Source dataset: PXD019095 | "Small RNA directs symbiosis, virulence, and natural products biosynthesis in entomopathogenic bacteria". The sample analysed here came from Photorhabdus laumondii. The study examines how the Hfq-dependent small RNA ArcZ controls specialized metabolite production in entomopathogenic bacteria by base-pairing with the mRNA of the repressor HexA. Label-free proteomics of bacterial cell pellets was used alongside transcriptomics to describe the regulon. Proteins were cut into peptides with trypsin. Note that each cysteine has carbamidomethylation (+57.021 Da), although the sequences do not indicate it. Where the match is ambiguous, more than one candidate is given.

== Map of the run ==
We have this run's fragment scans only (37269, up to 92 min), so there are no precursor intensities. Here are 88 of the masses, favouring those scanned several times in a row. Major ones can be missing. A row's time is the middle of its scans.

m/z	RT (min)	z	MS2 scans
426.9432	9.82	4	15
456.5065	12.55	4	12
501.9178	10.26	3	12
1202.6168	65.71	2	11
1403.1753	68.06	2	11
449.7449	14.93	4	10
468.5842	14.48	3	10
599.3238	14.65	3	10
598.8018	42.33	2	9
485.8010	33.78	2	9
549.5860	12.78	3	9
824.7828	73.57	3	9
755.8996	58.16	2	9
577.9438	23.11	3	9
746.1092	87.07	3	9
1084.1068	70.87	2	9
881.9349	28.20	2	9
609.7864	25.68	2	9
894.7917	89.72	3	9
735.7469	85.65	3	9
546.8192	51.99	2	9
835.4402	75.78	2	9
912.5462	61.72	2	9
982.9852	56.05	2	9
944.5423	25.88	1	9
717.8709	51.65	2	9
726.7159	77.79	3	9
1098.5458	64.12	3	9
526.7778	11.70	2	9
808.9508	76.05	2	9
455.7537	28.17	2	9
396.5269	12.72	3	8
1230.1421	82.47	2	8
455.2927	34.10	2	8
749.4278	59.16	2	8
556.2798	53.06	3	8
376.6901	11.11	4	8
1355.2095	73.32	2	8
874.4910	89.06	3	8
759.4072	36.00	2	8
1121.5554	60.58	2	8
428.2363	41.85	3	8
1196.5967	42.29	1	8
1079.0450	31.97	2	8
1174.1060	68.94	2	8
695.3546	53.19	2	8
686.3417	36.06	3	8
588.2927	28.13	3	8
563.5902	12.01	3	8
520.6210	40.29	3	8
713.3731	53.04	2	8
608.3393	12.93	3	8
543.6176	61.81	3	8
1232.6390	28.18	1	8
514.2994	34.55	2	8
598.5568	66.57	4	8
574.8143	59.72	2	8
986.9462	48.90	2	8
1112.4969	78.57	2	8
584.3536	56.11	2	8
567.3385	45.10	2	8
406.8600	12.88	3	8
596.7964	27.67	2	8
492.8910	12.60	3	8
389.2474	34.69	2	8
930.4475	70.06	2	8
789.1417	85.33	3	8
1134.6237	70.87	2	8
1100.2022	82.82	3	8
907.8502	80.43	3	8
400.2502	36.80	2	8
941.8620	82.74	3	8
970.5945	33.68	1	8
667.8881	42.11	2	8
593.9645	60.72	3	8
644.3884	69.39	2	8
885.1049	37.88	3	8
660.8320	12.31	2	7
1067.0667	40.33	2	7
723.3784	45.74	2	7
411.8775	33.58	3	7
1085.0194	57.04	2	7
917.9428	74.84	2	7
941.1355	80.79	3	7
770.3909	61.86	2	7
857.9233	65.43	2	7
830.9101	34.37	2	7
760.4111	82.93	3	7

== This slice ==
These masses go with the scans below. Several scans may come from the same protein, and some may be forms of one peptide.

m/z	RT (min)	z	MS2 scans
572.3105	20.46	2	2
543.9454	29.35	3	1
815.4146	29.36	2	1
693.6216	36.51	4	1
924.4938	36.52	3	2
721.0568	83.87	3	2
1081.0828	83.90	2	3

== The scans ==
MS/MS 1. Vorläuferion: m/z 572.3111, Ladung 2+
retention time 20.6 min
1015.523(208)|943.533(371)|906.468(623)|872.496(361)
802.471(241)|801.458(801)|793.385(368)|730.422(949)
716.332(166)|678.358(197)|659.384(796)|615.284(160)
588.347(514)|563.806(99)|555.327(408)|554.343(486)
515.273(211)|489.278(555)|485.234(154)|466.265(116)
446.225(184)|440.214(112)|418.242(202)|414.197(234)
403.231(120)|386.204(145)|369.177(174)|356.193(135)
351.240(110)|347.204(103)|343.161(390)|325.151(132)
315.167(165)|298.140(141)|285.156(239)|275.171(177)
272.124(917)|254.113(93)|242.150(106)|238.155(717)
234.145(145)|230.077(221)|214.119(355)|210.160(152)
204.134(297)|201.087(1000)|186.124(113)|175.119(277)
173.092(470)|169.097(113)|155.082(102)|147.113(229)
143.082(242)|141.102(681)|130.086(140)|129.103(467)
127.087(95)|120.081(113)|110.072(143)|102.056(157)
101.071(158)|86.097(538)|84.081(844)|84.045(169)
Leading candidate: AEAAAAAVAATAR
Certainty: very high
Protein: Killer protein of pyocin s3 (GPY51_16160, A0A6L9JUP4)
Explained peaks: immonium E-H2O 84.05, immonium E 102.06, int(AA) 143.08, a2 173.09, y1 175.12, b2 201.09, int(AAA) 214.12, int(AAV) 242.15, b3-H2O 254.11, b3 272.12, int(AAAA) 285.16, a4 315.17, b4-H2O 325.15, b4 343.16, y3 347.20, a5 386.20, b5 414.20, y4 418.24, b6 485.23, y5 489.28, y6 588.35, y7 659.38, y8 730.42, y9 801.46, y9+i 802.47, y10 872.50, y11 943.53

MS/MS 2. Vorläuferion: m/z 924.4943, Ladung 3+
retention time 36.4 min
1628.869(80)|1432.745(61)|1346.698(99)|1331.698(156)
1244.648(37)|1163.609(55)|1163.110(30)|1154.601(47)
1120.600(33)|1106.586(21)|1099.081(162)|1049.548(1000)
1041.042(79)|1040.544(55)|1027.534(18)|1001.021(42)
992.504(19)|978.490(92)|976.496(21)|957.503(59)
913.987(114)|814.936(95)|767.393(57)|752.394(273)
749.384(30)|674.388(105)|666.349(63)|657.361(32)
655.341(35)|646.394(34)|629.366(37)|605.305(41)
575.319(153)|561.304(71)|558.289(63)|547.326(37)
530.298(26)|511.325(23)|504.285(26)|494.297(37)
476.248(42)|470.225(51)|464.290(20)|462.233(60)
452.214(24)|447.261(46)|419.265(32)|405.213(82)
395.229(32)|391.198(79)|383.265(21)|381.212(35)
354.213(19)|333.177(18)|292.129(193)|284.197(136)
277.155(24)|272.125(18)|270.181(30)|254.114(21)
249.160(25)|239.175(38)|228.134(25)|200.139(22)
Leading candidate: VAIYQVPSSPTPVTPQKPEPPPQGEK
Certainty: very high
Protein: Killer protein of pyocin s3 (GPY51_16160, A0A6L9JUP4)
Explained peaks: int(QV-CO) 200.14, int(QV) 228.13, int(IY-CO) 249.16, int(PSS-H2O) 254.11, int(PSS) 272.13, int(IY) 277.16, b3 284.20, int(YQ) 292.13, y3 333.18, int(PQK) 354.21, int(YQV) 391.20, int(PTPV) 395.23, int(IYQ) 405.21, a4 419.27, b4 447.26, int(PSSPT) 470.23, int(AIYQ) 476.25, int(IYQV) 504.29, a5 547.33, y5 558.29, b5 575.32, a6 646.39, y6 655.34, b6-NH3 657.36, y12^2 666.35, b6 674.39, y7 752.39, y15^2 814.94, y17^2 913.99, y18^2 957.50, y9 978.49, y19-NH3^2 992.50, y19^2 1001.02, y20-H2O^2 1040.54, y20-NH3^2 1041.04, y20^2 1049.55, y21^2 1099.08, y10 1106.59, y22-NH3^2 1154.60, y22^2 1163.11, y22^2+i 1163.61, y23^2 1244.65, y12 1331.70, y13 1432.75, y15 1628.87

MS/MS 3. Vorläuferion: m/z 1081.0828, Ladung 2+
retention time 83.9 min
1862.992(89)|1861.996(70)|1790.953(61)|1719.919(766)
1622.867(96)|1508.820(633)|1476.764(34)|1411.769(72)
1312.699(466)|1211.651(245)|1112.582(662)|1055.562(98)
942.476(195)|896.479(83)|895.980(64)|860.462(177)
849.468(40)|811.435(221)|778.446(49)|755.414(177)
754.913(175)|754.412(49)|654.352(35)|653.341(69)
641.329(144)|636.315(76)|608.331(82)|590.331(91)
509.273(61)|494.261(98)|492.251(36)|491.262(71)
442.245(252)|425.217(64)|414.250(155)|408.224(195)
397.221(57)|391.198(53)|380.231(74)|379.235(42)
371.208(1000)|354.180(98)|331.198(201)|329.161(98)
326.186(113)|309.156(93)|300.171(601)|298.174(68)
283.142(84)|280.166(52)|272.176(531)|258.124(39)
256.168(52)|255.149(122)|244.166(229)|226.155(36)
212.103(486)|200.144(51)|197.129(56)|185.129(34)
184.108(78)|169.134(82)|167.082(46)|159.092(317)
Leading candidate: WLAAPNPVTVGLMGLFYSPK
Certainty: very high
Protein: Killer protein of pyocin s3 (GPY51_16160, A0A6L9JUP4)
Explained peaks: immonium W 159.09, int(PV-CO) 169.13, int(PN-CO) 184.11, int(LA) 185.13, int(PV) 197.13, int(PN) 212.10, y2-H2O 226.16, y2 244.17, int(LAA) 256.17, a2 272.18, int(PVT-H2O) 280.17, int(APN) 283.14, int(PVT) 298.17, b2 300.17, int(PNP) 309.16, y3 331.20, int(AAPN) 354.18, b3 371.21, int(PNPV) 408.22, a4 414.25, b4 442.25, y4 494.26, int(PNPVT) 509.27, b6-NH3 636.32, y5 641.33, b6 653.34, b6+i 654.35, y6 754.41, y14^2 754.91, y14^2+i 755.41, y7 811.44, b8 849.47, y16^2 860.46, y17^2 895.98, y17^2+i 896.48, y8 942.48, y9 1055.56, y10 1112.58, y11 1211.65, y12 1312.70, y13 1411.77, y14 1508.82, y15 1622.87, y16 1719.92, y17 1790.95, y18 1862.00, y18+i 1862.99

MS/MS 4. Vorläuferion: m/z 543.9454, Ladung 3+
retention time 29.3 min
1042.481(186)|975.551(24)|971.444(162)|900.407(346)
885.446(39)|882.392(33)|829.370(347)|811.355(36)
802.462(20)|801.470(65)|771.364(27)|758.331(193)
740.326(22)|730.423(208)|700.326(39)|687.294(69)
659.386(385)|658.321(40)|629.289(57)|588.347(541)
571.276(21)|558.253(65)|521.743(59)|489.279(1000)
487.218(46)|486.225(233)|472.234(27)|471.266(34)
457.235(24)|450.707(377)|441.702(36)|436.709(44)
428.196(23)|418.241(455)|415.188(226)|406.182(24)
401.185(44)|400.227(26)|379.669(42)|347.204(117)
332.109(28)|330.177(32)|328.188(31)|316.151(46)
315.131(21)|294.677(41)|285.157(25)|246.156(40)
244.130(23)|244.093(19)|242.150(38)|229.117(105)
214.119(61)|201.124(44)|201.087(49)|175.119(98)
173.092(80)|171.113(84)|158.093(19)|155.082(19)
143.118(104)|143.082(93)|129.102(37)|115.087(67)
Against scan 1, this peptide measures about 486.21 Da heavier. Recurring here: scan 1's y1, y3, y4, y5, y6, y7 and y8. Shifted by that mass: scan 1's b2 to 687.29 (b7 here), b3 to 758.33 (b8 here), b4 to 829.37 (b9 here), b5 to 900.41 (b10 here), b6 to 971.44 (b11 here).
Leading candidate: GGEDKAEAAAAAVAATAR
Certainty: very high
Protein: Killer protein of pyocin s3 (GPY51_16160, A0A6L9JUP4)
Explained peaks: int(AA-CO) 115.09, int(AA) 143.08, int(AV-CO) 143.12, int(AT-H2O) 155.08, y1-NH3 158.09, int(AV) 171.11, int(AT) 173.09, y1 175.12, int(AE) 201.09, int(AAA) 214.12, int(AAV) 242.15, b3 244.09, int(DK) 244.13, y2 246.16, int(AAAA) 285.16, y6^2 294.68, y3-NH3 330.18, y3 347.20, b8^2 379.67, y4-H2O 400.23, b9-H2O^2 406.18, b9^2 415.19, y4 418.24, b10-H2O^2 441.70, b10^2 450.71, y5-H2O 471.27, b11^2 486.23, b5 487.22, y5 489.28, b12^2 521.74, b6 558.25, b13^2 571.28, y6 588.35, y7 659.39, b7 687.29, y8 730.42, b8-H2O 740.33, b8 758.33, b9-H2O 811.36, b9 829.37, b10-H2O 882.39, b10 900.41, b11 971.44, b12 1042.48

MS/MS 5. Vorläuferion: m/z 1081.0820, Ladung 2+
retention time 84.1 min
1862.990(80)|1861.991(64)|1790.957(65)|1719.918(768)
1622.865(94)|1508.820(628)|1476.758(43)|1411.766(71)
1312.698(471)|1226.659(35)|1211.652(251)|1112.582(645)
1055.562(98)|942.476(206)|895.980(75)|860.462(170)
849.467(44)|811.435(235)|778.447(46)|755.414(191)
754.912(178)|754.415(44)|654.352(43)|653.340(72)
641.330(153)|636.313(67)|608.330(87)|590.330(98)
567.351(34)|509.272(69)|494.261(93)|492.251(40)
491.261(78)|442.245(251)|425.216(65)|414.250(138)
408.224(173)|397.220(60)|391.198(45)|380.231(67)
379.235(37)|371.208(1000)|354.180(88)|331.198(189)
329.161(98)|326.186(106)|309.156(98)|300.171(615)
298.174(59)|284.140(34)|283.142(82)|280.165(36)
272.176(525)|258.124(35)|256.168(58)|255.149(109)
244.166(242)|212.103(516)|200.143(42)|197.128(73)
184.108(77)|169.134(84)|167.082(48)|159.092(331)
The same precursor as scan 3 and at about the same time. The peaks in common include scan 3's y14, y14^2, y15, y16, y16^2, y17, y17^2 and y18.
Leading candidate: WLAAPNPVTVGLMGLFYSPK
Certainty: very high
Protein: Killer protein of pyocin s3 (GPY51_16160, A0A6L9JUP4)
Explained peaks: immonium W 159.09, int(PV-CO) 169.13, int(PN-CO) 184.11, int(PV) 197.13, int(PN) 212.10, y2 244.17, int(LAA) 256.17, a2 272.18, int(PVT-H2O) 280.17, int(APN) 283.14, int(APN)+i 284.14, int(PVT) 298.17, b2 300.17, int(PNP) 309.16, y3 331.20, int(AAPN) 354.18, b3 371.21, int(PNPV) 408.22, a4 414.25, b4 442.25, y4 494.26, int(PNPVT) 509.27, int(PVTVGL) 567.35, b6-NH3 636.31, y5 641.33, b6 653.34, b6+i 654.35, y6 754.42, y14^2 754.91, y14^2+i 755.41, y7 811.44, b8 849.47, y16^2 860.46, y17^2 895.98, y8 942.48, y9 1055.56, y10 1112.58, y11 1211.65, y12 1312.70, y13 1411.77, y14 1508.82, y15 1622.87, y16 1719.92, y17 1790.96, y18 1861.99, y18+i 1862.99

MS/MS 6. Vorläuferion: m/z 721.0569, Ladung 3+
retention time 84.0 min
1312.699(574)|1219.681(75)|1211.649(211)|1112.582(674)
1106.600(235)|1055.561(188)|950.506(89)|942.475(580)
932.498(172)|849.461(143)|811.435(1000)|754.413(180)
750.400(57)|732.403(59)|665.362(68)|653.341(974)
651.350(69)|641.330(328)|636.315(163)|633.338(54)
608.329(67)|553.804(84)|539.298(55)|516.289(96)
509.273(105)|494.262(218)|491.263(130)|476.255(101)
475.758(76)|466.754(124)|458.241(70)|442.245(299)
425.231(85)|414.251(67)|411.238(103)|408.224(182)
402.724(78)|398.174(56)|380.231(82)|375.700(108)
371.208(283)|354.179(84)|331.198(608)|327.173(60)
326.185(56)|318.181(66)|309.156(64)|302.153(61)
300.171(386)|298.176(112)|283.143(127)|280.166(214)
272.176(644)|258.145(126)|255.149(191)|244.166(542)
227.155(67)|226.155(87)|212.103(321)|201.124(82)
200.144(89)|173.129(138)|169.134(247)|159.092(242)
Same neutral mass as scan 5, in a different charge state and at about the same time. The peaks in common include that scan's y5, y6, y7, y8, y9, y10, y11 and y12.
Leading candidate: WLAAPNPVTVGLMGLFYSPK
Certainty: very high
Protein: Killer protein of pyocin s3 (GPY51_16160, A0A6L9JUP4)
Explained peaks: immonium W 159.09, int(VT-CO) 173.13, int(VT) 201.12, int(PN) 212.10, y2-H2O 226.16, y2 244.17, int(TVG) 258.15, a2 272.18, int(PVT-H2O) 280.17, int(APN) 283.14, int(PVT) 298.18, b2 300.17, int(GLM) 302.15, int(PNP) 309.16, int(GLF) 318.18, y3 331.20, int(AAPN) 354.18, b3 371.21, int(FYS) 398.17, int(PNPV) 408.22, a4 414.25, b4 442.25, y4-H2O 476.26, y4 494.26, int(PNPVT) 509.27, b5 539.30, b6-NH3 636.32, y5 641.33, b6 653.34, b7 750.40, y6 754.41, y7 811.44, b8 849.46, b9-H2O 932.50, y8 942.48, b9 950.51, y9 1055.56, b11 1106.60, y10 1112.58, y11 1211.65, b12 1219.68, y12 1312.70

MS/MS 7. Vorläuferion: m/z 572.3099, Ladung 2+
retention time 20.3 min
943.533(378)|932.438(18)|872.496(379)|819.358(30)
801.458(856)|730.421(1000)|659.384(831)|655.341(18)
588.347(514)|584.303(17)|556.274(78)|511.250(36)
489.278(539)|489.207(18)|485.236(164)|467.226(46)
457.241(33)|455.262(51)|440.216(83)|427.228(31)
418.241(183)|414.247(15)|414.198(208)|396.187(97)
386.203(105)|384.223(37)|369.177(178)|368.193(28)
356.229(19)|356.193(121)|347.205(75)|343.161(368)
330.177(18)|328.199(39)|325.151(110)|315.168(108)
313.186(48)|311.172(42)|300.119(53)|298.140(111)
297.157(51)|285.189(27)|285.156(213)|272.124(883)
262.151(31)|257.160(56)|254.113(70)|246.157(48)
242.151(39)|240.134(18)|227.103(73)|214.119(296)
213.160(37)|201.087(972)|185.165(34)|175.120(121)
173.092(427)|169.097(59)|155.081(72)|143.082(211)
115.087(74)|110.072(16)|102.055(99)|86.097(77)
Same precursor as scan 1 and at about the same time. The peaks in common include that scan's y4, y5, y6, y7, y8, y9, y10 and y11.
Leading candidate: AEAAAAAVAATAR
Certainty: very high
Protein: Killer protein of pyocin s3 (GPY51_16160, A0A6L9JUP4)
Explained peaks: immonium E 102.06, int(AA-CO) 115.09, int(AA) 143.08, a2 173.09, y1 175.12, b2 201.09, int(AAA) 214.12, int(AAV) 242.15, y2 246.16, b3-H2O 254.11, b3 272.12, int(AAAA) 285.16, int(AAAV) 313.19, a4 315.17, b4-H2O 325.15, y3-NH3 330.18, b4 343.16, y3 347.21, a5 386.20, b5-H2O 396.19, b5 414.20, y4 418.24, a6 457.24, b6-H2O 467.23, b6 485.24, y5 489.28, b7 556.27, y6 588.35, b8 655.34, y7 659.38, y8 730.42, y9 801.46, y10 872.50, y11 943.53

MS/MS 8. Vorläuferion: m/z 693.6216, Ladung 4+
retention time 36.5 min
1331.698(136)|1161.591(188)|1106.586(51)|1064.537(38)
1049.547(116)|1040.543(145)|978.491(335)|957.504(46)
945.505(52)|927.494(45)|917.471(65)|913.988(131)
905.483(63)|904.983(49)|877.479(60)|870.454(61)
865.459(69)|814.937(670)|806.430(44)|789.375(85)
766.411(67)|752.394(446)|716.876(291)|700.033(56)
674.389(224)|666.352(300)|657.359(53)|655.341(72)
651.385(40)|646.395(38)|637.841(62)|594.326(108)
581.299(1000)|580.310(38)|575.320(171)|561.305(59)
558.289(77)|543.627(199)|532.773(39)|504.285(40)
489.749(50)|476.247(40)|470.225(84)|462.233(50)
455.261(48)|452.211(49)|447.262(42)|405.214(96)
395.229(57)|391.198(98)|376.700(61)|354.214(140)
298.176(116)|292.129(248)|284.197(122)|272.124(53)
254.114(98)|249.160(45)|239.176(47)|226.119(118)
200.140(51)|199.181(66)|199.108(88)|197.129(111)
Same neutral mass as scan 2, in a different charge state and at about the same time. Shared peaks include that scan's y9, y10, y12, y12^2, y15^2, y17^2, y18^2 and y20^2.
Leading candidate: VAIYQVPSSPTPVTPQKPEPPPQGEK
Certainty: very high
Protein: Killer protein of pyocin s3 (GPY51_16160, A0A6L9JUP4)
Explained peaks: int(VP) 197.13, int(PT) 199.11, int(PQ) 226.12, int(PSS-H2O) 254.11, int(PSS) 272.12, b3 284.20, int(YQ) 292.13, int(TPV) 298.18, int(PQK) 354.21, y7^2 376.70, int(YQV) 391.20, int(PTPV) 395.23, int(IYQ) 405.21, b4 447.26, int(TPQK) 455.26, int(PSSPT) 470.23, int(AIYQ) 476.25, y9^2 489.75, int(IYQV) 504.29, y15^3 543.63, y5 558.29, b5 575.32, int(PQKPE) 580.31, a6 646.40, int(PVTPQK) 651.39, y6 655.34, b6-NH3 657.36, y12^2 666.35, b6 674.39, y20^3 700.03, y13^2 716.88, y7 752.39, y14^2 766.41, y15-NH3^2 806.43, y15^2 814.94, y16^2 865.46, y17-H2O^2 904.98, y17-H2O^2+i 905.48, y17^2 913.99, b9-H2O 927.49, b9 945.51, y18^2 957.50, y9 978.49, y20-H2O^2 1040.54, y20^2 1049.55, y10 1106.59, y12 1331.70

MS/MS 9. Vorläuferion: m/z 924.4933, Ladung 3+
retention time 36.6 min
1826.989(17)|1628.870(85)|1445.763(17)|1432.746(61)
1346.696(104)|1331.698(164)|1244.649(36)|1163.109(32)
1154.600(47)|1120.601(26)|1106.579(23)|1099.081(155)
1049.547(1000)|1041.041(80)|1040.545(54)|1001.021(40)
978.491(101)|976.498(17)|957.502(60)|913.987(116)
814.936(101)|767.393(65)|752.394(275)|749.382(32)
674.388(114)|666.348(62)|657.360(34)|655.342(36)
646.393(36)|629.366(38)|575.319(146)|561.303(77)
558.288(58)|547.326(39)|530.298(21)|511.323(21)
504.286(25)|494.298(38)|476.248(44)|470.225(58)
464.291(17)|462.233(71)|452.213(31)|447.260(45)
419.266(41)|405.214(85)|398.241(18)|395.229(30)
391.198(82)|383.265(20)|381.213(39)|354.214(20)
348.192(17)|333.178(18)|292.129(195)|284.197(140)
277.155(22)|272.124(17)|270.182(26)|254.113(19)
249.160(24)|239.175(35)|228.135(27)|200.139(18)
The same neutral mass as scan 8, in a different charge state and at about the same time. The peaks in common include that scan's y9, y10, y12, y12^2, y15^2, y17^2, y18^2 and y20^2.
Leading candidate: VAIYQVPSSPTPVTPQKPEPPPQGEK
Certainty: very high
Protein: Killer protein of pyocin s3 (GPY51_16160, A0A6L9JUP4)
Explained peaks: int(QV-CO) 200.14, int(QV) 228.14, int(IY-CO) 249.16, int(PSS-H2O) 254.11, int(PSS) 272.12, int(IY) 277.16, b3 284.20, int(YQ) 292.13, y3 333.18, int(AIY) 348.19, int(PQK) 354.21, int(YQV) 391.20, int(PTPV) 395.23, int(IYQ) 405.21, a4 419.27, b4 447.26, int(PSSPT) 470.23, int(AIYQ) 476.25, int(IYQV) 504.29, a5 547.33, y5 558.29, b5 575.32, a6 646.39, y6 655.34, b6-NH3 657.36, y12^2 666.35, b6 674.39, y7 752.39, y15^2 814.94, y17^2 913.99, y18^2 957.50, y9 978.49, y19^2 1001.02, y20-H2O^2 1040.55, y20-NH3^2 1041.04, y20^2 1049.55, y21^2 1099.08, y10 1106.58, y22-NH3^2 1154.60, y22^2 1163.11, y23^2 1244.65, y12 1331.70, y13 1432.75, y15 1628.87

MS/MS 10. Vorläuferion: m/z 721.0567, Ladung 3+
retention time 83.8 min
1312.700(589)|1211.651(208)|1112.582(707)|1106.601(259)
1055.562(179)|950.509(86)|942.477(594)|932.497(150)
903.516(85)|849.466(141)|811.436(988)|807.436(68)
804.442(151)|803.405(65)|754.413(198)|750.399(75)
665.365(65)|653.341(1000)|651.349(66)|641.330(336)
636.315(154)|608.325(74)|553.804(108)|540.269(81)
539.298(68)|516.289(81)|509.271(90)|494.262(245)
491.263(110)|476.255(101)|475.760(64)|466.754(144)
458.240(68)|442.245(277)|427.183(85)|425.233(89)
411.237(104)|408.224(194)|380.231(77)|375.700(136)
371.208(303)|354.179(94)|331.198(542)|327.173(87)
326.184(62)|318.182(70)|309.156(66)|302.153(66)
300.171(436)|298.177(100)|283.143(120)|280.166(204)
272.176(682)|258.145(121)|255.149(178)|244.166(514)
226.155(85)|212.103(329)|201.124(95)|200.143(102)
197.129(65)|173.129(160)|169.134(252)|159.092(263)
The same precursor as scan 6 and at about the same time. The peaks in common include that scan's y5, y6, y7, y8, y9, y10, y11 and y12.
Leading candidate: WLAAPNPVTVGLMGLFYSPK
Certainty: very high
Protein: Killer protein of pyocin s3 (GPY51_16160, A0A6L9JUP4)
Explained peaks: immonium W 159.09, int(PV-CO) 169.13, int(VT-CO) 173.13, int(PV) 197.13, int(VT) 201.12, int(PN) 212.10, y2-H2O 226.16, y2 244.17, int(TVG) 258.15, a2 272.18, int(PVT-H2O) 280.17, int(APN) 283.14, int(PVT) 298.18, b2 300.17, int(GLM) 302.15, int(PNP) 309.16, int(GLF) 318.18, y3 331.20, int(AAPN) 354.18, b3 371.21, int(PNPV) 408.22, b4 442.25, y4-H2O 476.26, y4 494.26, int(PNPVT) 509.27, b5 539.30, b6-NH3 636.32, y5 641.33, b6 653.34, b7 750.40, y6 754.41, y7 811.44, b8 849.47, b9-H2O 932.50, y8 942.48, b9 950.51, y9 1055.56, b11 1106.60, y10 1112.58, y11 1211.65, y12 1312.70

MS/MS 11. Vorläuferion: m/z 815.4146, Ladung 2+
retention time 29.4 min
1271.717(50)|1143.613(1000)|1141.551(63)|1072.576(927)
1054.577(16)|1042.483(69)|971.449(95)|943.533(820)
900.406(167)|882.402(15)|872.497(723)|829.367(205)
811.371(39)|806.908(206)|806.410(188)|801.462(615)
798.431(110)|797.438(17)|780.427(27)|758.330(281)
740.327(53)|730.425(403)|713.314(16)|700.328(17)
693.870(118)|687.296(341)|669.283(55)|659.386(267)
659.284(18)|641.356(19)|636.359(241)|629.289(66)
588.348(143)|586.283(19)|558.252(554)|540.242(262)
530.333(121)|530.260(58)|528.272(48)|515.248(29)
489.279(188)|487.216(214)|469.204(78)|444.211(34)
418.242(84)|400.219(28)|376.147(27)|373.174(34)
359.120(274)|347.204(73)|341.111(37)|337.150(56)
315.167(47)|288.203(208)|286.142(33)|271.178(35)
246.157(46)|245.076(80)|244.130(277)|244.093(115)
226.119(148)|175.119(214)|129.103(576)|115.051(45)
Same neutral mass as scan 4, at another charge and at about the same time. Shared peaks include scan 4's y1, y2, y3, y4, y5, y6, y7 and y8.
Leading candidate: GGEDKAEAAAAAVAATAR
Certainty: very high
Protein: Killer protein of pyocin s3 (GPY51_16160, A0A6L9JUP4)
Explained peaks: b2 115.05, y1 175.12, b3 244.09, int(DK) 244.13, int(ED) 245.08, y2 246.16, int(DKA) 315.17, b4-H2O 341.11, y3 347.20, b4 359.12, int(EDK) 373.17, int(KAEA) 400.22, y4 418.24, int(EDKA) 444.21, b5-H2O 469.20, b5 487.22, y5 489.28, a6 530.26, b6-H2O 540.24, b6 558.25, y6 588.35, y14^2 636.36, y7 659.39, b7-H2O 669.28, b7 687.30, y15^2 693.87, y8 730.43, b8-H2O 740.33, b8 758.33, y9 801.46, precursor-H2O^2 806.41, precursor-NH3^2 806.91, b9 829.37, y10 872.50, b10-H2O 882.40, b10 900.41, y11 943.53, b11 971.45, b12 1042.48, y12 1072.58, b13 1141.55, y13 1143.61, y14 1271.72

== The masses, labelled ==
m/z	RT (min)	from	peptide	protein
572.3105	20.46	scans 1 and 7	AEAAAAAVAATAR	Killer protein of pyocin s3 (A0A6L9JUP4)
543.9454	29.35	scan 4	GGEDKAEAAAAAVAATAR	Killer protein of pyocin s3 (A0A6L9JUP4)
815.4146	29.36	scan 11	GGEDKAEAAAAAVAATAR	Killer protein of pyocin s3 (A0A6L9JUP4)
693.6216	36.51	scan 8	VAIYQVPSSPTPVTPQKPEPPPQGEK	Killer protein of pyocin s3 (A0A6L9JUP4)
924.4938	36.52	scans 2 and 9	VAIYQVPSSPTPVTPQKPEPPPQGEK	Killer protein of pyocin s3 (A0A6L9JUP4)
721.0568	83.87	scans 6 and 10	WLAAPNPVTVGLMGLFYSPK	Killer protein of pyocin s3 (A0A6L9JUP4)
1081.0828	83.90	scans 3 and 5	WLAAPNPVTVGLMGLFYSPK	Killer protein of pyocin s3 (A0A6L9JUP4)

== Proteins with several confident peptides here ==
- Scans 1, 2, 3, 4, 5, 6, 7, 8, 9, 10 and 11: 4 peptides of Killer protein of pyocin s3 (GPY51_16160, A0A6L9JUP4). These scans cover residues 161-186, 208-225 and 249-268 of its 557 residues.